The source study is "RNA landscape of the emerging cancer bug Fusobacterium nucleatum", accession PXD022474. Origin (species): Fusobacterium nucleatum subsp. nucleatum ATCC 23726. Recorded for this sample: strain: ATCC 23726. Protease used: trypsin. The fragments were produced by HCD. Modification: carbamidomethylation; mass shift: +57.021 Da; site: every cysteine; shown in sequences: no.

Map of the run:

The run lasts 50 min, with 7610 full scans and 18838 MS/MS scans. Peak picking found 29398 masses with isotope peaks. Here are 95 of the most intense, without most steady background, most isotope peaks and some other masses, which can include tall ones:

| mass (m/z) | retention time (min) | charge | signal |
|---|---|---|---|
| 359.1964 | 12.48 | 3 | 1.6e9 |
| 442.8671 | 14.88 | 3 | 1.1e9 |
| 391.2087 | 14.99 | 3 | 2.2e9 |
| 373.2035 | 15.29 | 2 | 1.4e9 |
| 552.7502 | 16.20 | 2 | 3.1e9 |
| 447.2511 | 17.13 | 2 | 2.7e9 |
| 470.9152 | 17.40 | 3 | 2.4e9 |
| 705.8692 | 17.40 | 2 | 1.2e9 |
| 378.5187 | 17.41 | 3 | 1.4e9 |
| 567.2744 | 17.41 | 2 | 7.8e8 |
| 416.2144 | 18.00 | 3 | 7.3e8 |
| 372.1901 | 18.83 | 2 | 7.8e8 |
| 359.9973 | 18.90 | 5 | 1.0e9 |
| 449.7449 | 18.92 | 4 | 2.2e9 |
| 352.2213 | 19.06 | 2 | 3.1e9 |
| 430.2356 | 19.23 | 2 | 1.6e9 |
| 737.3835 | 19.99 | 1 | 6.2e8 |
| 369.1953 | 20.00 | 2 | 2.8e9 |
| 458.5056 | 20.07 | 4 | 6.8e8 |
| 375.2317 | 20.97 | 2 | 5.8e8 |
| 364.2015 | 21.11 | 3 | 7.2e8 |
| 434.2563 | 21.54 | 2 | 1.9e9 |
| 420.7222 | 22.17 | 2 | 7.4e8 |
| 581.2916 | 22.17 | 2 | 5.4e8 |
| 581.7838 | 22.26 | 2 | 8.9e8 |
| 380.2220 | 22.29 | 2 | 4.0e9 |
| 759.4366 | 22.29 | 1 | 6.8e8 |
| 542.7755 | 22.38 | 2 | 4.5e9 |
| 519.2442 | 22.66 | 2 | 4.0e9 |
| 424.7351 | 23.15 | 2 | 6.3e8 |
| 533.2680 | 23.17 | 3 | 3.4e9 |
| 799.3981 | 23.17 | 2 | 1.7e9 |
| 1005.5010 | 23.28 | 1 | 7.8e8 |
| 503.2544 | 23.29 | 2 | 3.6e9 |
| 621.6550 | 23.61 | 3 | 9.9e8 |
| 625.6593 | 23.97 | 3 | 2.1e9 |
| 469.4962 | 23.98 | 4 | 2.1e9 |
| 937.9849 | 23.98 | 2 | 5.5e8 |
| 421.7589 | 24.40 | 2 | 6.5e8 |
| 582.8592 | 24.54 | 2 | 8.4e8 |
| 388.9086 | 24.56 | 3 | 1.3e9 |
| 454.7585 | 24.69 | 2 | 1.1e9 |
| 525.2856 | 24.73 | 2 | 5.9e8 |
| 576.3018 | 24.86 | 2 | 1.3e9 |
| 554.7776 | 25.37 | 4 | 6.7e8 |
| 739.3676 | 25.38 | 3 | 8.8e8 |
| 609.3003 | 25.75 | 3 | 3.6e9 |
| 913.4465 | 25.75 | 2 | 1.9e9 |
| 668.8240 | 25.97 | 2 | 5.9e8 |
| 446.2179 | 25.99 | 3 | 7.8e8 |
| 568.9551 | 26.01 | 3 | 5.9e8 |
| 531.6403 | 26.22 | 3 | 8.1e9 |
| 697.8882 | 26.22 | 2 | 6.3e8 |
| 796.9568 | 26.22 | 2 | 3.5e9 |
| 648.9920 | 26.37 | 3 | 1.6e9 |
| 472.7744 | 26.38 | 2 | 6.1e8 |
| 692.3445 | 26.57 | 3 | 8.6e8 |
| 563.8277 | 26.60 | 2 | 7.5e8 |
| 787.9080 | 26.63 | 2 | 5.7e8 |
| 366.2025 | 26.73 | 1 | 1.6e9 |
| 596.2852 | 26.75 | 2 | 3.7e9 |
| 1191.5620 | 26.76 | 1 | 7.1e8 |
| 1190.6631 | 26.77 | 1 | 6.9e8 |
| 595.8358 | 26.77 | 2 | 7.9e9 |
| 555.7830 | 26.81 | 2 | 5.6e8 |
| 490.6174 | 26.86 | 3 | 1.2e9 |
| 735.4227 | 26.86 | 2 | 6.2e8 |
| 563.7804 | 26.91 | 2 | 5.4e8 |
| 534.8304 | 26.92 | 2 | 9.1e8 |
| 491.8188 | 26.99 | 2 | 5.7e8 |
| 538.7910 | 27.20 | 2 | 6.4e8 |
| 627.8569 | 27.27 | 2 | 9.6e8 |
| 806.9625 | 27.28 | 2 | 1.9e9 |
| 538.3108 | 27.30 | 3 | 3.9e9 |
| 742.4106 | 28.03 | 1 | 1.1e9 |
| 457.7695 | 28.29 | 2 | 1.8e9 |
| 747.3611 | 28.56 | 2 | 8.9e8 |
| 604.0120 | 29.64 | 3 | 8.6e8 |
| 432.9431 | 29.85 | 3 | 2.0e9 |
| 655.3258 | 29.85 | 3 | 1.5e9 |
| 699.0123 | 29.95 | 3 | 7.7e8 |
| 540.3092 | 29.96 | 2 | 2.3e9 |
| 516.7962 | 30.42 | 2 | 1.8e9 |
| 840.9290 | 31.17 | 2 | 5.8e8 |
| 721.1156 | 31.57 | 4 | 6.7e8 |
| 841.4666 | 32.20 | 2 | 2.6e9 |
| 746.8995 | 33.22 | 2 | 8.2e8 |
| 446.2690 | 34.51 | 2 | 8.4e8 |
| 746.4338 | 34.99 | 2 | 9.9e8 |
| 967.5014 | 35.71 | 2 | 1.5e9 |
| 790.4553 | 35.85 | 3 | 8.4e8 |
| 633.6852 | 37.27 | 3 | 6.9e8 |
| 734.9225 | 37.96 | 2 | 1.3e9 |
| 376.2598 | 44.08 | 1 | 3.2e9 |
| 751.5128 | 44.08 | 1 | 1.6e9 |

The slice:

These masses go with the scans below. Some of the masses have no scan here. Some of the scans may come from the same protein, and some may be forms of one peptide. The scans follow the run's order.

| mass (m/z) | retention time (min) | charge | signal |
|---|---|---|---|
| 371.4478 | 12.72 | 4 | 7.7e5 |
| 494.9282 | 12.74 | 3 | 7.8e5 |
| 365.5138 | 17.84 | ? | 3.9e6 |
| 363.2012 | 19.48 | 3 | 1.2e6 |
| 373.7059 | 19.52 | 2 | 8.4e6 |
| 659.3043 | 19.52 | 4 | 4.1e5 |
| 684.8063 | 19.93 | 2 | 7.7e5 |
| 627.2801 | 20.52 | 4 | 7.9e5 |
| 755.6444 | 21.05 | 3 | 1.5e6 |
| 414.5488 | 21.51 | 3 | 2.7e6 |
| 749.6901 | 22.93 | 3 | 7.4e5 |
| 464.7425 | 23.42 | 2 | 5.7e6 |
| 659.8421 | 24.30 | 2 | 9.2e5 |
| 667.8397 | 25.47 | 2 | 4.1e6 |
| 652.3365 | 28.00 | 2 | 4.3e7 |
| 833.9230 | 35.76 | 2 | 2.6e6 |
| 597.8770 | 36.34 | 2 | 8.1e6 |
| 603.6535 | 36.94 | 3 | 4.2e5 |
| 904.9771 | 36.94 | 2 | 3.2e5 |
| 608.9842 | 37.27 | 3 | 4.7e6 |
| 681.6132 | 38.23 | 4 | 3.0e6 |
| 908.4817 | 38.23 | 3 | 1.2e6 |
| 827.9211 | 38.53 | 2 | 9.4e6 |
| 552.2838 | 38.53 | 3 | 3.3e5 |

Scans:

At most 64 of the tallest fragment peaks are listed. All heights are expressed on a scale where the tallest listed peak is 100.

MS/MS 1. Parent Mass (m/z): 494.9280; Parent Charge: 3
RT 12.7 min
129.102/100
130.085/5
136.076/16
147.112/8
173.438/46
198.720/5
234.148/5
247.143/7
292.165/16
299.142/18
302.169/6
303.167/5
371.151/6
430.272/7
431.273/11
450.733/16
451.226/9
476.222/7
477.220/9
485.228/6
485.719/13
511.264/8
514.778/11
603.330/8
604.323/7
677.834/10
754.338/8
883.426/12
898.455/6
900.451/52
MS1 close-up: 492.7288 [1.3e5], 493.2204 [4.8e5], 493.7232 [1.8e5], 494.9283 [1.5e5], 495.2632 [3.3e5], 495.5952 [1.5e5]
Fragment annotation:
* 147.112 = y_1
* 900.451 = y_8
* 450.733 = y_8(2+)
* 514.778 = y_9(2+)
* 677.834 = y_11(2+)
* 292.165 = b_2
* 604.323 = b_10(2+)
* 129.102 = y_1-H2O
* 130.085 = y_1-NH3
* 883.426 = y_8-NH3
* 511.264 = internal-PGNNK
* 136.076 = imm(Y)
Top hit: KYYKPGNNKNEK
Posterior probability: 99%

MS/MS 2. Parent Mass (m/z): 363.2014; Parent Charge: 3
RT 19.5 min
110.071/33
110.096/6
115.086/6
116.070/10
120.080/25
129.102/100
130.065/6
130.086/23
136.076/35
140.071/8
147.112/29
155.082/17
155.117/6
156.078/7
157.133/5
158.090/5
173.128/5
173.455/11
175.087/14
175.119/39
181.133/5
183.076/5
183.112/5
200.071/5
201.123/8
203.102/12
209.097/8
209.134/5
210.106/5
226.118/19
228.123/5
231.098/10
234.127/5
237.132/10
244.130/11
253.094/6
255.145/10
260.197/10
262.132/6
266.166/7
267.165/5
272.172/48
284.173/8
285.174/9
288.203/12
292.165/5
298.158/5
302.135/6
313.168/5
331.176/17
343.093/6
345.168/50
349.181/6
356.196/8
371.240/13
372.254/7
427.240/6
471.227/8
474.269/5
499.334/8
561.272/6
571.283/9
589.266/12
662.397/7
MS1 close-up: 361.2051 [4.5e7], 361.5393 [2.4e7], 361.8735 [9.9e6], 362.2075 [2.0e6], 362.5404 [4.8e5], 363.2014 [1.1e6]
Fragment annotation:
* 175.119 = y_1
* 272.172 = y_2
* 371.240 = y_3
* 499.334 = y_4
* 662.397 = y_5
* 183.076 = b_2
* 589.266 = b_5
* 158.090 = y_1-NH3
* 255.145 = y_2-NH3
* 155.082 = a_2
* 136.076 = imm(Y)
Top hit: (-17.03)-QADKYKVPR
Posterior probability: 99%

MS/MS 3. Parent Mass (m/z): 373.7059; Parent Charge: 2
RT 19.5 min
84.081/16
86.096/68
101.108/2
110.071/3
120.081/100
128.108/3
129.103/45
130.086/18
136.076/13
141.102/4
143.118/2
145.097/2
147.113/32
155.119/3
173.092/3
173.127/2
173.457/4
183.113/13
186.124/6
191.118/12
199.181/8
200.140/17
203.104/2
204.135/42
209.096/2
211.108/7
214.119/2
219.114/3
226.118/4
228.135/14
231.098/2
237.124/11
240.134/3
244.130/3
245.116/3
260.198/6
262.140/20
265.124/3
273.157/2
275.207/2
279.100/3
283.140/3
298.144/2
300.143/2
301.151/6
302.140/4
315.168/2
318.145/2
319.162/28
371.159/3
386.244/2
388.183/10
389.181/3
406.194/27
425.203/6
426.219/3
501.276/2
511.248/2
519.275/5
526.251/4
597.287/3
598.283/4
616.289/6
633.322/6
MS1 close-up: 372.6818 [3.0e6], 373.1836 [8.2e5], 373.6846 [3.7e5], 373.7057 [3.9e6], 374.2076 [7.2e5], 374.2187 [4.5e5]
Fragment annotation:
* 147.113 = y_1
* 262.140 = y_2
* 319.162 = y_3
* 406.194 = y_4
* 519.275 = y_5
* 633.322 = y_6
* 228.135 = b_2
* 129.103 = y_1-H2O
* 130.086 = y_1-NH3
* 244.130 = y_2-H2O
* 245.116 = y_2-NH3
* 301.151 = y_3-H2O
* 388.183 = y_4-H2O
* 616.289 = y_6-NH3
* 211.108 = b_2-NH3
* 200.140 = a_2
* 315.168 = internal-NLS
* 84.081 = imm(K-NH3)
* 86.096 = imm(L/I)
* 101.108 = imm(K)
Top hit: INLSGDK
Posterior probability: 95%

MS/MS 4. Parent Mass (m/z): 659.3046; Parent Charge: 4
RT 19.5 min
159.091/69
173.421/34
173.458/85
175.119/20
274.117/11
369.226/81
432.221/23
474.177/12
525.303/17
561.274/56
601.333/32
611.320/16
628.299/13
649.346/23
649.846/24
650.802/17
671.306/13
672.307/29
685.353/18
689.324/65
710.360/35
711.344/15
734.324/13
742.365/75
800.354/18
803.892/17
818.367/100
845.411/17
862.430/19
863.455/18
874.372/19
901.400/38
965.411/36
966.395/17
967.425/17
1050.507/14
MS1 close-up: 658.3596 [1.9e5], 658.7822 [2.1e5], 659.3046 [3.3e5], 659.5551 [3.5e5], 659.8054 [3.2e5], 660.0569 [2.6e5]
Fragment annotation:
* 175.119 = y_1
* 432.221 = y_3
* 689.324 = y_5
* 818.367 = y_6
* 965.411 = y_7
* 742.365 = b_13(2+)
* 671.306 = y_5-H2O
* 800.354 = y_6-H2O
* 901.400 = y_7-CH4SO
* 159.091 = imm(W)
Top hit: KLKEVHEGQATM(+15.99)DWM(+15.99)EQEQER
Posterior probability: 90%

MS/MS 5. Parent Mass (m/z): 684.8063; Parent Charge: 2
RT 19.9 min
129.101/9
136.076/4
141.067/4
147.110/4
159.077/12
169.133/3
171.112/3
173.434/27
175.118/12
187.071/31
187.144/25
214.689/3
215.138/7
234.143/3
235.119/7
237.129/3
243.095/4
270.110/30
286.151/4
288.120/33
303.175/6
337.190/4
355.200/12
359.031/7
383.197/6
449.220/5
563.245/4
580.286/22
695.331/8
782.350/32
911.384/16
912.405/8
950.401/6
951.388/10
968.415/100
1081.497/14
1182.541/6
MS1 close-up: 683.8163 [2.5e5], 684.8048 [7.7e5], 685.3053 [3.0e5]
Fragment annotation:
* 175.118 = y_1
* 303.175 = y_2
* 580.286 = y_4
* 782.350 = y_6
* 911.384 = y_7
* 968.415 = y_8
* 1081.497 = y_9
* 1182.541 = y_10
* 187.071 = b_2
* 288.120 = b_3
* 286.151 = y_2-NH3
* 449.220 = y_3-NH3
* 950.401 = y_8-H2O
* 951.388 = y_8-NH3
* 270.110 = b_3-H2O
* 383.197 = b_4-H2O
* 159.077 = a_2
* 171.112 = internal-IG
* 187.144 = internal-TI-CO
* 215.138 = internal-TI
* 136.076 = imm(Y)
Top hit: GETIGESDNYQR
Posterior probability: 99%

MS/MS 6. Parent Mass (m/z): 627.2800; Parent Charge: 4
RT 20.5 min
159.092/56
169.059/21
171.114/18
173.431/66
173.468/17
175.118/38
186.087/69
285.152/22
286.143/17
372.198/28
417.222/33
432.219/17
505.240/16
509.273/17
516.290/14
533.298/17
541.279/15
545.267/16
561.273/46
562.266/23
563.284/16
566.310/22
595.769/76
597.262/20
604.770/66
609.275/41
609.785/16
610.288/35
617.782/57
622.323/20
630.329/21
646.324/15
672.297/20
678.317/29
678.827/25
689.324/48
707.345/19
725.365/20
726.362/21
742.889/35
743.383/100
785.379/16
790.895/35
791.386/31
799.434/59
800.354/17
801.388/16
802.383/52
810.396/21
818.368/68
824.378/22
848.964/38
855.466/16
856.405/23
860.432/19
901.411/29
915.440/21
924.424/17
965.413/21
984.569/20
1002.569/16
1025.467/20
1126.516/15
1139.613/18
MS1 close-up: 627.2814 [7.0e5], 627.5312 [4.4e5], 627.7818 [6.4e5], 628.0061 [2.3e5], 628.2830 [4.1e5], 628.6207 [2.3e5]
Relative to scan 4, this peptide measures about 128.10 Da lighter. Shared peaks include that scan's y_1, y_3, y_5, y_6 and y_7. Shifted by that mass, divided by the ion's charge: scan 4's b_13(2+) to 678.317 (b_12(2+) here).
Fragment annotation:
* 175.118 = y_1
* 432.219 = y_3
* 561.273 = y_4
* 689.324 = y_5
* 818.368 = y_6
* 965.413 = y_7
* 678.317 = b_12(2+)
* 672.297 = y_5-NH3
* 800.354 = y_6-H2O
* 901.411 = y_7-CH4SO
* 159.092 = imm(W)
Top hit: LKEVHEGQATM(+15.99)DWM(+15.99)EQEQER
Posterior probability: 90%

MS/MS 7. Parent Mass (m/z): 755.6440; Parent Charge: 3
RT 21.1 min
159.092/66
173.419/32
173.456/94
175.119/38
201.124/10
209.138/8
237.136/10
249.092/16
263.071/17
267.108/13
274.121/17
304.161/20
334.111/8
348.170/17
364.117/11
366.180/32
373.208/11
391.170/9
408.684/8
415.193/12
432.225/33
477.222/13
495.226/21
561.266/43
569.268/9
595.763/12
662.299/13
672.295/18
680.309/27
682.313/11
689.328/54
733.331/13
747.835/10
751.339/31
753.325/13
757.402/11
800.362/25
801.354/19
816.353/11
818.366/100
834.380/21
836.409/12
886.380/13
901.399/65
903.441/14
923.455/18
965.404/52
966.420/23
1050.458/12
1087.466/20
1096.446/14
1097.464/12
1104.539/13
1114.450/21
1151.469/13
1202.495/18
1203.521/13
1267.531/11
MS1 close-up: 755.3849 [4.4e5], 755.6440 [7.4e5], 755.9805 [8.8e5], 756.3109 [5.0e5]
Against scan 6, this peptide measures about 241.18 Da lighter. The peaks in common include that scan's y_1, y_3, y_4, y_5, y_6 and y_7.
Fragment annotation:
* 175.119 = y_1
* 304.161 = y_2
* 432.225 = y_3
* 561.266 = y_4
* 689.328 = y_5
* 818.366 = y_6
* 965.404 = y_7
* 1151.469 = y_8
* 366.180 = b_3
* 495.226 = b_4
* 680.309 = b_6
* 751.339 = b_7
* 1114.450 = b_10
* 415.193 = y_3-NH3
* 672.295 = y_5-NH3
* 800.362 = y_6-H2O
* 901.399 = y_7-CH4SO
* 348.170 = b_3-H2O
* 662.299 = b_6-H2O
* 733.331 = b_7-H2O
* 834.380 = b_8-H2O
* 1050.458 = b_10-CH4SO
* 1096.446 = b_10-H2O
* 201.124 = a_2
* 237.136 = internal-VH
* 249.092 = internal-TM(+15.99)
* 263.071 = internal-M(+15.99)D
* 267.108 = internal-HE
* 364.117 = internal-TM(+15.99)D
* 159.092 = imm(W)
Top hit: EVHEGQATM(+15.99)DWM(+15.99)EQEQER
Posterior probability: 99%

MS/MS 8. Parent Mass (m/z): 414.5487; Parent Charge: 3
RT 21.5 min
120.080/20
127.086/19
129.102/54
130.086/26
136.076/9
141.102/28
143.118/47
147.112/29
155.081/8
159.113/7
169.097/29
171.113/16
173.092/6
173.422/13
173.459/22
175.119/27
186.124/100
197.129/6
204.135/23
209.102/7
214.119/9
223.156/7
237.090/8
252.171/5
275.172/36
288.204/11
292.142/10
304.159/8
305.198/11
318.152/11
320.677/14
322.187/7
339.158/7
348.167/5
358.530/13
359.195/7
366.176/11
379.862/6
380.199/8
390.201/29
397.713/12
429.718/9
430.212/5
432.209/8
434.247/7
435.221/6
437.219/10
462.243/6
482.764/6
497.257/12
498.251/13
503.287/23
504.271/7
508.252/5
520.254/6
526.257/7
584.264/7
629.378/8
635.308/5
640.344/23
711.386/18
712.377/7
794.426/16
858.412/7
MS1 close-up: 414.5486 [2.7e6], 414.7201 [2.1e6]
Fragment annotation:
* 147.112 = y_1
* 204.135 = y_2
* 275.172 = y_3
* 390.201 = y_4
* 503.287 = y_5
* 640.344 = y_6
* 320.677 = y_6(2+)
* 711.386 = y_7
* 858.412 = y_8
* 429.718 = y_8(2+)
* 214.119 = b_2
* 129.102 = y_1-H2O
* 130.086 = y_1-NH3
* 397.713 = y_8-CH4SO(2+)
* 186.124 = a_2
* 318.152 = internal-GIM(+15.99)
* 322.187 = internal-AHI
* 366.176 = internal-HID
* 437.219 = internal-AHID
Top hit: NVGIM(+15.99)AHIDAGK
Posterior probability: 99%

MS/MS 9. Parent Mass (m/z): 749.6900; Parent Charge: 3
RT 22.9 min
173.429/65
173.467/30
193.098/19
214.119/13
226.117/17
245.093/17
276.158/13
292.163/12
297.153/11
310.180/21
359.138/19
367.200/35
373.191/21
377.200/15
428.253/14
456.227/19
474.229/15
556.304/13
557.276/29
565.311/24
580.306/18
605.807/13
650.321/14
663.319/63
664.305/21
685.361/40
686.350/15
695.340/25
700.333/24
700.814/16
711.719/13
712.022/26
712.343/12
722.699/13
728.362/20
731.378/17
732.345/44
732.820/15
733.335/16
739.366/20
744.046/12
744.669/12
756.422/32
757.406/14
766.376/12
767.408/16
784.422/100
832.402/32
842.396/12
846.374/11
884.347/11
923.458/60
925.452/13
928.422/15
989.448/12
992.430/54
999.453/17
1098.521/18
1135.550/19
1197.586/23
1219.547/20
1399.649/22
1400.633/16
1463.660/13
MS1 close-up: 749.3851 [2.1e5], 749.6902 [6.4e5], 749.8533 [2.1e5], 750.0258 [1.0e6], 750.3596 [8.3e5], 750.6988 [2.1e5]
Fragment annotation:
* 310.180 = y_2
* 367.200 = y_3
* 580.306 = y_5
* 695.340 = y_6
* 832.402 = y_7
* 992.430 = y_8
* 1219.547 = y_10
* 1463.660 = y_12
* 846.374 = y_14(2+)
* 428.253 = b_4
* 556.304 = b_5
* 685.361 = b_6
* 784.422 = b_7
* 1399.649 = y_12-CH4SO
* 297.153 = b_3-H2O
* 767.408 = b_7-NH3
* 728.362 = p-CH4SO(3+)
* 359.138 = internal-PM(+15.99)N
Top hit: KGELQEVPM(+15.99)NICHDNVGYK
Posterior probability: 99%

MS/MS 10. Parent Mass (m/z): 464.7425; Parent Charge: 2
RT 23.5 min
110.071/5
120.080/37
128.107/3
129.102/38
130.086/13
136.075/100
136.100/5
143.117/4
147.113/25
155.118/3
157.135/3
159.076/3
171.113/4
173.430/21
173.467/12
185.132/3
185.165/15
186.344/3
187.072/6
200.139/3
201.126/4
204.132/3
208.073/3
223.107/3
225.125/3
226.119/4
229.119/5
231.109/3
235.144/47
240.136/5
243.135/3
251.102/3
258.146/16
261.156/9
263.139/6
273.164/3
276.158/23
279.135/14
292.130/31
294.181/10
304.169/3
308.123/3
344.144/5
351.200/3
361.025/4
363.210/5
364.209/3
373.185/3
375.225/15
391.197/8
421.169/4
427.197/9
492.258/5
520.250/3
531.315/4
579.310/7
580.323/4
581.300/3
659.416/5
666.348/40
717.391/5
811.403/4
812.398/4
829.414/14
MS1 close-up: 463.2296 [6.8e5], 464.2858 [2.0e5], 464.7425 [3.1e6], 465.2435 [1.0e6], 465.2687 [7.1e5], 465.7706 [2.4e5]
Fragment annotation:
* 147.113 = y_1
* 276.158 = y_2
* 375.225 = y_3
* 579.310 = y_5
* 666.348 = y_6
* 829.414 = y_7
* 263.139 = b_2
* 129.102 = y_1-H2O
* 130.086 = y_1-NH3
* 258.146 = y_2-H2O
* 811.403 = y_7-H2O
* 812.398 = y_7-NH3
* 235.144 = a_2
* 201.126 = internal-VE-CO
* 223.107 = internal-YS-CO
* 229.119 = internal-VE
* 251.102 = internal-YS
* 292.130 = internal-SGF
* 304.169 = internal-GFV
* 308.123 = internal-YSG
* 391.197 = internal-SGFV
* 120.080 = imm(F)
* 136.075 = imm(Y)
Top hit: VYSGFVEK
Posterior probability: 99%

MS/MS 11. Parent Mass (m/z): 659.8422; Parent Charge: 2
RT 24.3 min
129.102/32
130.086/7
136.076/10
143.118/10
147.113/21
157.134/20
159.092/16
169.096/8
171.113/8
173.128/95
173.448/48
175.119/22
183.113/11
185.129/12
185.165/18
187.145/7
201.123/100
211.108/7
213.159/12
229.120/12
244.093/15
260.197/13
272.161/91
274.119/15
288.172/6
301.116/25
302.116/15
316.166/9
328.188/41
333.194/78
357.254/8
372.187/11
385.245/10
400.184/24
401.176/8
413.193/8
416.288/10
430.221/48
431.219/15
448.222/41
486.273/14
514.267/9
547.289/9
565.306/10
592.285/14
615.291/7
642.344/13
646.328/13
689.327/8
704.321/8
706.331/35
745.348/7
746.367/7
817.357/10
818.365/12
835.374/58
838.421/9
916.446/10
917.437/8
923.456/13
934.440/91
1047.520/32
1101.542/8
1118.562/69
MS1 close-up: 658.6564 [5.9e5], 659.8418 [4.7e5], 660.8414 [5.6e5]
Fragment annotation:
* 175.119 = y_1
* 592.285 = y_5
* 706.331 = y_6
* 835.374 = y_7
* 934.440 = y_8
* 1047.520 = y_9
* 1118.562 = y_10
* 201.123 = b_2
* 272.161 = b_3
* 385.245 = b_4
* 430.221 = y_3-H2O
* 817.357 = y_7-H2O
* 1101.542 = y_10-NH3
* 183.113 = b_2-H2O
* 173.128 = a_2
* 357.254 = a_4
* 143.118 = internal-VA-CO
* 157.134 = internal-AI-CO
* 171.113 = internal-VA
* 185.129 = internal-AI
* 185.165 = internal-IV-CO
* 211.108 = internal-VE-H2O
* 213.159 = internal-IV
* 229.120 = internal-VE
* 244.093 = internal-EN
* 274.119 = internal-W(+15.99)A
* 301.116 = internal-ENG
* 400.184 = internal-VENG
* 159.092 = imm(W)
Top hit: TVAIVENGSW(+15.99)AR
Posterior probability: 70%

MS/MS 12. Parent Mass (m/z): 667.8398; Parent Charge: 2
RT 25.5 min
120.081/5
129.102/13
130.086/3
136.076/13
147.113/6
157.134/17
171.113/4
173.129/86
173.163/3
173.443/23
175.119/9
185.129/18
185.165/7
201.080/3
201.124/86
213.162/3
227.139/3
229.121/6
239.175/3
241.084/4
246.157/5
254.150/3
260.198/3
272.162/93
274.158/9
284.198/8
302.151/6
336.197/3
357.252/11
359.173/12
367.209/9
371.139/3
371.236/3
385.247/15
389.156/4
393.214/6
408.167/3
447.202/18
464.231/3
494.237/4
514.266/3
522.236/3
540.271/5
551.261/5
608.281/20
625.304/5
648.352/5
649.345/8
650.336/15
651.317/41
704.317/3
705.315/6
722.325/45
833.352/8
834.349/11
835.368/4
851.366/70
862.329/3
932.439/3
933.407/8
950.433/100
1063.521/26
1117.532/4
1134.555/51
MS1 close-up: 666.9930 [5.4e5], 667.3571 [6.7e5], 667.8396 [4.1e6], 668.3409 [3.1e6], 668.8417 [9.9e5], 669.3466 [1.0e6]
Fragment annotation:
* 175.119 = y_1
* 246.157 = y_2
* 464.231 = y_3
* 551.261 = y_4
* 608.281 = y_5
* 722.325 = y_6
* 851.366 = y_7
* 950.433 = y_8
* 1063.521 = y_9
* 1134.555 = y_10
* 201.124 = b_2
* 272.162 = b_3
* 385.247 = b_4
* 447.202 = y_3-NH3
* 704.317 = y_6-H2O
* 833.352 = y_7-H2O
* 834.349 = y_7-NH3
* 932.439 = y_8-H2O
* 933.407 = y_8-NH3
* 1117.532 = y_10-NH3
* 254.150 = b_3-H2O
* 173.129 = a_2
* 357.252 = a_4
* 157.134 = internal-AI-CO
* 171.113 = internal-VA
* 185.129 = internal-AI
* 185.165 = internal-IV-CO
* 213.162 = internal-IV
* 229.121 = internal-VE
* 284.198 = internal-VAI
Top hit: TVAIVENGSW(+31.99)AR
Posterior probability: 90%

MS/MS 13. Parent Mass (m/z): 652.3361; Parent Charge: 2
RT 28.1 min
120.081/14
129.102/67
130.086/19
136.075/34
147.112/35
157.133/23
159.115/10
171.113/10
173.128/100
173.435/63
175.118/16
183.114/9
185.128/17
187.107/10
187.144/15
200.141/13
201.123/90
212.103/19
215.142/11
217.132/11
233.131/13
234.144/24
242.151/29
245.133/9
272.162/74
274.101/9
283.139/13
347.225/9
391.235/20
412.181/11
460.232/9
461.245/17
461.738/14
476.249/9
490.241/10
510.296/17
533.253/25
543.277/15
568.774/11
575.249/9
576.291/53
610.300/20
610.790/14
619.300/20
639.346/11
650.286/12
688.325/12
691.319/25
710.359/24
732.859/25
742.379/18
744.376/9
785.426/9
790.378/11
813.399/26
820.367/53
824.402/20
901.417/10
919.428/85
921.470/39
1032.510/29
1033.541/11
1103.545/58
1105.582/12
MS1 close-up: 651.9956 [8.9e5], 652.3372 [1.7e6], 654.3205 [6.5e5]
Compared with scan 12, this peptide measures about 31.01 Da lighter. The peaks in common include scan 12's b_2, b_3 and y_1. Moved by the same mass: that scan's y_6 to 691.319, y_7 to 820.367, y_8 to 919.428, y_9 to 1032.510, y_10 to 1103.545.
Fragment annotation:
* 175.118 = y_1
* 576.291 = y_5
* 691.319 = y_6
* 820.367 = y_7
* 919.428 = y_8
* 1032.510 = y_9
* 1103.545 = y_10
* 201.123 = b_2
* 272.162 = b_3
* 901.417 = y_8-H2O
* 543.277 = y_10-H2O(2+)
* 183.114 = b_2-H2O
* 710.359 = b_7-H2O
* 173.128 = a_2
* 157.133 = internal-AI-CO
* 171.113 = internal-VA
* 185.128 = internal-AI
Top hit: TVAIVEN(+0.98)GSWAR
Posterior probability: 99%

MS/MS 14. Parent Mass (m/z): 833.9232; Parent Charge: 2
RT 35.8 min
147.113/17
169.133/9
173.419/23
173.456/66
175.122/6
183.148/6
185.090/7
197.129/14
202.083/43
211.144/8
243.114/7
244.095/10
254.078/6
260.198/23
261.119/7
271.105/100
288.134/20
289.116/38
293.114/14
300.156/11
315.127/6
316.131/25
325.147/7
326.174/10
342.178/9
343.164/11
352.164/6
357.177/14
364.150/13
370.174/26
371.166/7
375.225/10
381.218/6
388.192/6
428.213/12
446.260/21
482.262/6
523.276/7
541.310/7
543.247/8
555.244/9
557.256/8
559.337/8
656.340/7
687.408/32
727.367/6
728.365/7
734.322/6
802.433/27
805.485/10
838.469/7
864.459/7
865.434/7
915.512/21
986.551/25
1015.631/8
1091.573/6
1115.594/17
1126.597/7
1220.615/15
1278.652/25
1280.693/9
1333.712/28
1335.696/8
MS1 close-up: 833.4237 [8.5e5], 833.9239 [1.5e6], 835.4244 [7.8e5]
Fragment annotation:
* 147.113 = y_1
* 260.198 = y_2
* 375.225 = y_3
* 446.260 = y_4
* 559.337 = y_5
* 687.408 = y_7
* 802.433 = y_8
* 915.512 = y_9
* 986.551 = y_10
* 1115.594 = y_11
* 1278.652 = y_12
* 202.083 = b_2
* 289.116 = b_3
* 271.105 = b_3-H2O
* 370.174 = b_4-H2O
* 261.119 = a_3
* 244.095 = internal-DGA
* 293.114 = internal-YE
* 300.156 = internal-AID
* 357.177 = internal-AIDG
* 364.150 = internal-YEA
Top hit: SNSVYEAIDGALADIK selected as M+1
Posterior probability: 99%

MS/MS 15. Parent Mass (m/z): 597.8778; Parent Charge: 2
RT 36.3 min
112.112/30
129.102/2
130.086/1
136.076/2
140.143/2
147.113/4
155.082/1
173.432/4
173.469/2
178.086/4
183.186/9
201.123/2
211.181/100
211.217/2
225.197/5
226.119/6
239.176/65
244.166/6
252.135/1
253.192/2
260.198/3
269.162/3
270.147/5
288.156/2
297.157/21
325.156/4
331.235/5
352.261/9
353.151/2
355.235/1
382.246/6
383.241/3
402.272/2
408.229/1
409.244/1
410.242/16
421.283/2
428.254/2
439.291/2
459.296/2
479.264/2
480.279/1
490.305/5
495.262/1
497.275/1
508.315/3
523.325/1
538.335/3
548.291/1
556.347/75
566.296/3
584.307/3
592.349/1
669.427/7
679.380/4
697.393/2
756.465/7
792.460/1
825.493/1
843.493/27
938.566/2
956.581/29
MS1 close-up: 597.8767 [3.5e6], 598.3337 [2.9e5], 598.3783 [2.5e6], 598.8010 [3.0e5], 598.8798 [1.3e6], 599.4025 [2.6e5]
Fragment annotation: nothing assigned
Top hit: not identified

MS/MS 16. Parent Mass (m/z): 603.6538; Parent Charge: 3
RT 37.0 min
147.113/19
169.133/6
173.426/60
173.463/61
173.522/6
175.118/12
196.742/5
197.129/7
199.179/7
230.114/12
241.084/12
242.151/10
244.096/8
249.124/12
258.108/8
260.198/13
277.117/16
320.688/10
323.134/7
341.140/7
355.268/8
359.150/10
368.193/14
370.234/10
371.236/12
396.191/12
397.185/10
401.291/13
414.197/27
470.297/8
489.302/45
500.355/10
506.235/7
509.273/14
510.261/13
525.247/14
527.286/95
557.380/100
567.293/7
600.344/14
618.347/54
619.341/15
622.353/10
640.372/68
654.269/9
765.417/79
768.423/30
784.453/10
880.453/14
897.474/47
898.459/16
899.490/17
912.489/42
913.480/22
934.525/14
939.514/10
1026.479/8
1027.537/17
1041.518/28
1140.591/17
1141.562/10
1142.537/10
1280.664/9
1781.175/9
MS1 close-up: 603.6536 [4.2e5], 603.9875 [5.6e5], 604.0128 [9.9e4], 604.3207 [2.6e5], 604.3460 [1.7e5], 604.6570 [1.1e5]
Fragment annotation:
* 147.113 = y_1
* 260.198 = y_2
* 489.302 = y_4
* 618.347 = y_5
* 765.417 = y_6
* 912.489 = y_7
* 1041.518 = y_8
* 242.151 = b_2
* 414.197 = b_4
* 527.286 = b_5
* 640.372 = b_6
* 320.688 = b_6(2+)
* 768.423 = b_7
* 897.474 = b_8
* 371.236 = y_3-NH3
* 600.344 = y_5-H2O
* 396.191 = b_4-H2O
* 509.273 = b_5-H2O
* 510.261 = b_5-NH3
* 622.353 = b_6-H2O
* 880.453 = b_8-NH3
* 230.114 = internal-TQ
* 249.124 = internal-EF-CO
* 258.108 = internal-QE
* 277.117 = internal-EF
Top hit: (+26.02)-KSGDLLQEFFETQIK
Posterior probability: 90%

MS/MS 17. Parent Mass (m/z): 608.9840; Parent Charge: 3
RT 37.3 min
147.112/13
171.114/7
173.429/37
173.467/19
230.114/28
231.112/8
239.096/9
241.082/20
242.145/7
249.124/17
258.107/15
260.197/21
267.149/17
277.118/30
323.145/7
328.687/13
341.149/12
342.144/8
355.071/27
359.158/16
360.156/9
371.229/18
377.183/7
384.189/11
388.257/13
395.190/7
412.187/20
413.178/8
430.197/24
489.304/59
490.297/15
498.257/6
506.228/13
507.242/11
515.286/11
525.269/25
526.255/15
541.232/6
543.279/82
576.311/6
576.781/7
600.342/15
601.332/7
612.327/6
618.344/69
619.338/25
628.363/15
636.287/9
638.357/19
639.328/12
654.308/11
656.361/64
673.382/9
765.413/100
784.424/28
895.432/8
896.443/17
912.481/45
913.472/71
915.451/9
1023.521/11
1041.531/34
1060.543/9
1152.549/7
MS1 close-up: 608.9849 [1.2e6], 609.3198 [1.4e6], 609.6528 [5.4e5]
Relative to scan 16, the neutral mass is about 15.99 Da heavier. Recurring here: scan 16's y_1, y_2, y_4, y_5, y_6, y_7 and y_8. Moved by the same mass, divided by the ion's charge: scan 16's b_4 to 430.197, b_5 to 543.279, b_6 to 656.361, b_6(2+) to 328.687, b_7 to 784.424.
Fragment annotation:
* 147.112 = y_1
* 260.197 = y_2
* 388.257 = y_3
* 489.304 = y_4
* 618.344 = y_5
* 765.413 = y_6
* 912.481 = y_7
* 1041.531 = y_8
* 171.114 = b_1
* 430.197 = b_4
* 543.279 = b_5
* 656.361 = b_6
* 328.687 = b_6(2+)
* 784.424 = b_7
* 913.472 = b_8
* 1060.543 = b_9
* 371.229 = y_3-NH3
* 600.342 = y_5-H2O
* 1023.521 = y_8-H2O
* 1152.549 = y_9-NH3
* 576.781 = y_9-NH3(2+)
* 412.187 = b_4-H2O
* 525.269 = b_5-H2O
* 526.255 = b_5-NH3
* 638.357 = b_6-H2O
* 639.328 = b_6-NH3
* 896.443 = b_8-NH3
* 515.286 = a_5
* 230.114 = internal-TQ
* 249.124 = internal-EF-CO
* 258.107 = internal-QE
* 277.118 = internal-EF
* 341.149 = internal-ETQ-H2O
* 359.158 = internal-ETQ
* 506.228 = internal-FETQ
Top hit: (+42.01)-KSGDLLQEFFETQIK
Posterior probability: 90%

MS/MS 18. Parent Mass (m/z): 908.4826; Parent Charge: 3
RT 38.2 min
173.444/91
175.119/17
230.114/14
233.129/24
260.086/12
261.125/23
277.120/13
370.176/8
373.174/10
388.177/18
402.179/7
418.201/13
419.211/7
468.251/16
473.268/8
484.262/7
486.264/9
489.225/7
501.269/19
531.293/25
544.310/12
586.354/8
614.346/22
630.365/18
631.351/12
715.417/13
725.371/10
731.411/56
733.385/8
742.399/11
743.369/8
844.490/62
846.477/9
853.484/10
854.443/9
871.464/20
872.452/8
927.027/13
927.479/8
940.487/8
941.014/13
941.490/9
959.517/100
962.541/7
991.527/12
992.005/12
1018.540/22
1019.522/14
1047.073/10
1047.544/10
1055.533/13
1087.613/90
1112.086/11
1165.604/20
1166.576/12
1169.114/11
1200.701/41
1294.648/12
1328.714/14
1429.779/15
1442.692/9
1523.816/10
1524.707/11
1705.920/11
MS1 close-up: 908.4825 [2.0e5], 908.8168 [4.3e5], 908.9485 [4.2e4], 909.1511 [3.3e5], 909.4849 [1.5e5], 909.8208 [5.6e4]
Fragment annotation:
* 175.119 = y_1
* 418.201 = y_3
* 531.293 = y_4
* 630.365 = y_5
* 731.411 = y_6
* 844.490 = y_7
* 959.517 = y_8
* 1087.613 = y_9
* 544.310 = y_9(2+)
* 1200.701 = y_10
* 1429.779 = y_12
* 715.417 = y_12(2+)
* 1705.920 = y_14
* 991.527 = y_16(2+)
* 1055.533 = y_17(2+)
* 1112.086 = y_18(2+)
* 388.177 = b_4
* 501.269 = b_5
* 614.346 = b_6
* 742.399 = b_7
* 871.464 = b_8
* 1018.540 = b_9
* 1165.604 = b_10
* 1294.648 = b_11
* 940.487 = b_16(2+)
* 1047.544 = b_18(2+)
* 941.490 = y_8-H2O
* 370.176 = b_4-H2O
* 725.371 = b_7-NH3
* 586.354 = a_6
* 230.114 = internal-TQ
* 277.120 = internal-EF
* 373.174 = internal-SGDL
Top hit: KSGDLLQEFFETQIKDITVLNER
Posterior probability: 99%

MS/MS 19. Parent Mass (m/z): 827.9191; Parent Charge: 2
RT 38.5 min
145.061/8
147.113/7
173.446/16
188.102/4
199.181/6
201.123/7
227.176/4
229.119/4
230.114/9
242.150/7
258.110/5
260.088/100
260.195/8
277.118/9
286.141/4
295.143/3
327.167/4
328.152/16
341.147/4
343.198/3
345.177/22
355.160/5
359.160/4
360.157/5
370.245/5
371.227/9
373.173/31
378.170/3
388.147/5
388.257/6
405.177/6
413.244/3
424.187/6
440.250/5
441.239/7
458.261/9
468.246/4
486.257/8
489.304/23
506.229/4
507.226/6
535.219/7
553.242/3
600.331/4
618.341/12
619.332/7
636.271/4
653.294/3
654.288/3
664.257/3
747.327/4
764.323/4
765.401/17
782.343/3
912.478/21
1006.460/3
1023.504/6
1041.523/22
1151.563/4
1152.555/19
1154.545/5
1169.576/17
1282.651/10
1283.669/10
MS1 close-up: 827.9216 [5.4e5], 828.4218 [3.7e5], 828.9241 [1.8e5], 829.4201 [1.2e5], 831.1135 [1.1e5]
Relative to scan 16, the neutral mass is about 154.12 Da lighter. Shared peaks include scan 16's y_1, y_2, y_4, y_5, y_6, y_7 and y_8. Moved by the same mass: scan 16's b_4 to 260.088 (b_3 here), b_5 to 373.173 (b_4 here), b_6 to 486.257 (b_5 here).
Fragment annotation:
* 147.113 = y_1
* 260.195 = y_2
* 388.257 = y_3
* 489.304 = y_4
* 618.341 = y_5
* 765.401 = y_6
* 912.478 = y_7
* 1041.523 = y_8
* 1169.576 = y_9
* 1282.651 = y_10
* 145.061 = b_2
* 260.088 = b_3
* 373.173 = b_4
* 486.257 = b_5
* 370.245 = y_3-H2O
* 371.227 = y_3-NH3
* 600.331 = y_5-H2O
* 1023.504 = y_8-H2O
* 1151.563 = y_9-H2O
* 1152.555 = y_9-NH3
* 355.160 = b_4-H2O
* 468.246 = b_5-H2O
* 345.177 = a_4
* 458.261 = a_5
* 199.181 = internal-LL-CO
* 201.123 = internal-DL-CO
* 227.176 = internal-LL
* 229.119 = internal-DL
* 230.114 = internal-TQ
* 242.150 = internal-LQ
* 258.110 = internal-QE
* 277.118 = internal-EF
* 286.141 = internal-GDL
* 295.143 = internal-FF
* 343.198 = internal-TQI
* 405.177 = internal-QEF
* 424.187 = internal-EFF
Top hit: SGDLLQEFFETQIK
Posterior probability: 99%

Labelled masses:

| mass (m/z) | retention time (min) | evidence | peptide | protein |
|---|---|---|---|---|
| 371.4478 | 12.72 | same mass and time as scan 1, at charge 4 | KYYKPGNNKNEK | Recombination factor protein RarA (D5RAA2) |
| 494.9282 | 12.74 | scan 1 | KYYKPGNNKNEK | Recombination factor protein RarA (D5RAA2) |
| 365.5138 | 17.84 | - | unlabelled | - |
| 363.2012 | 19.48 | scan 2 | (-17.03)-QADKYKVPR | fusA |
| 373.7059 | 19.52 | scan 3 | INLSGDK | a variant or close relative of Autotransporter domain-containing protein (A0ABM6TPN3) |
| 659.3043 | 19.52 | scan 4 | KLKEVHEGQATM(+15.99)DWM(+15.99)EQEQER | fusA |
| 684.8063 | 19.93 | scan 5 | GETIGESDNYQR | cbiD |
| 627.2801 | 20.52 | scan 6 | LKEVHEGQATM(+15.99)DWM(+15.99)EQEQER | fusA |
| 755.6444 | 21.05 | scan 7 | EVHEGQATM(+15.99)DWM(+15.99)EQEQER | fusA |
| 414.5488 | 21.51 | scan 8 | NVGIM(+15.99)AHIDAGK | fusA |
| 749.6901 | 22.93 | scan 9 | KGELQEVPM(+15.99)NICHDNVGYK | Recombination factor protein RarA (D5RAA2) |
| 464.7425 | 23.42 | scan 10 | VYSGFVEK | fusA |
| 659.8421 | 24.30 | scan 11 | TVAIVENGSW(+15.99)AR (uncertain) | Metallo-beta-lactamase domain protein (D5RDA1), if the peptide is right |
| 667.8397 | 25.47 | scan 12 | TVAIVENGSW(+31.99)AR | Metallo-beta-lactamase domain protein (D5RDA1) |
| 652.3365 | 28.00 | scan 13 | TVAIVEN(+0.98)GSWAR | Metallo-beta-lactamase domain protein (D5RDA1) |
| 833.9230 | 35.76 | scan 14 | SNSVYEAIDGALADIK selected as M+1 | Recombination factor protein RarA (D5RAA2) |
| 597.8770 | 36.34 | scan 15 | unlabelled | - |
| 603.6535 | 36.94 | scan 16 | (+26.02)-KSGDLLQEFFETQIK | Metallo-beta-lactamase domain protein (D5RDA1) |
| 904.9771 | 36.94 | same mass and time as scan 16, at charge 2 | (+26.02)-KSGDLLQEFFETQIK | Metallo-beta-lactamase domain protein (D5RDA1) |
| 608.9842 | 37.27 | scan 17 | (+42.01)-KSGDLLQEFFETQIK | Metallo-beta-lactamase domain protein (D5RDA1) |
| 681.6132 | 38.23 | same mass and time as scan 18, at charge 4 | KSGDLLQEFFETQIKDITVLNER | Metallo-beta-lactamase domain protein (D5RDA1) |
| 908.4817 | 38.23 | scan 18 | KSGDLLQEFFETQIKDITVLNER | Metallo-beta-lactamase domain protein (D5RDA1) |
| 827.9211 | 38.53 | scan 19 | SGDLLQEFFETQIK | Metallo-beta-lactamase domain protein (D5RDA1) |
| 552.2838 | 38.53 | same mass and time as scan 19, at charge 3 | SGDLLQEFFETQIK | Metallo-beta-lactamase domain protein (D5RDA1) |

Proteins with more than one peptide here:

- Scans 1, 9 and 14: 3 peptides of Recombination factor protein RarA (HMPREF0397_0137, D5RAA2). These scans cover residues 330-364 and 384-395 of its 407 residues.
- Scans 2, 4, 6, 7, 8 and 10: 6 peptides of Elongation factor G (fusA, Q8R602). These scans cover residues 12-23, 39-59, 122-130 and 332-339 of its 693 residues.
- Scans 12, 13, 16, 17, 18 and 19: 4 peptides of Metallo-beta-lactamase domain protein (HMPREF0397_1186, D5RDA1). These scans cover residues 343-377 of its 405 residues. Scan 11 may belong here too.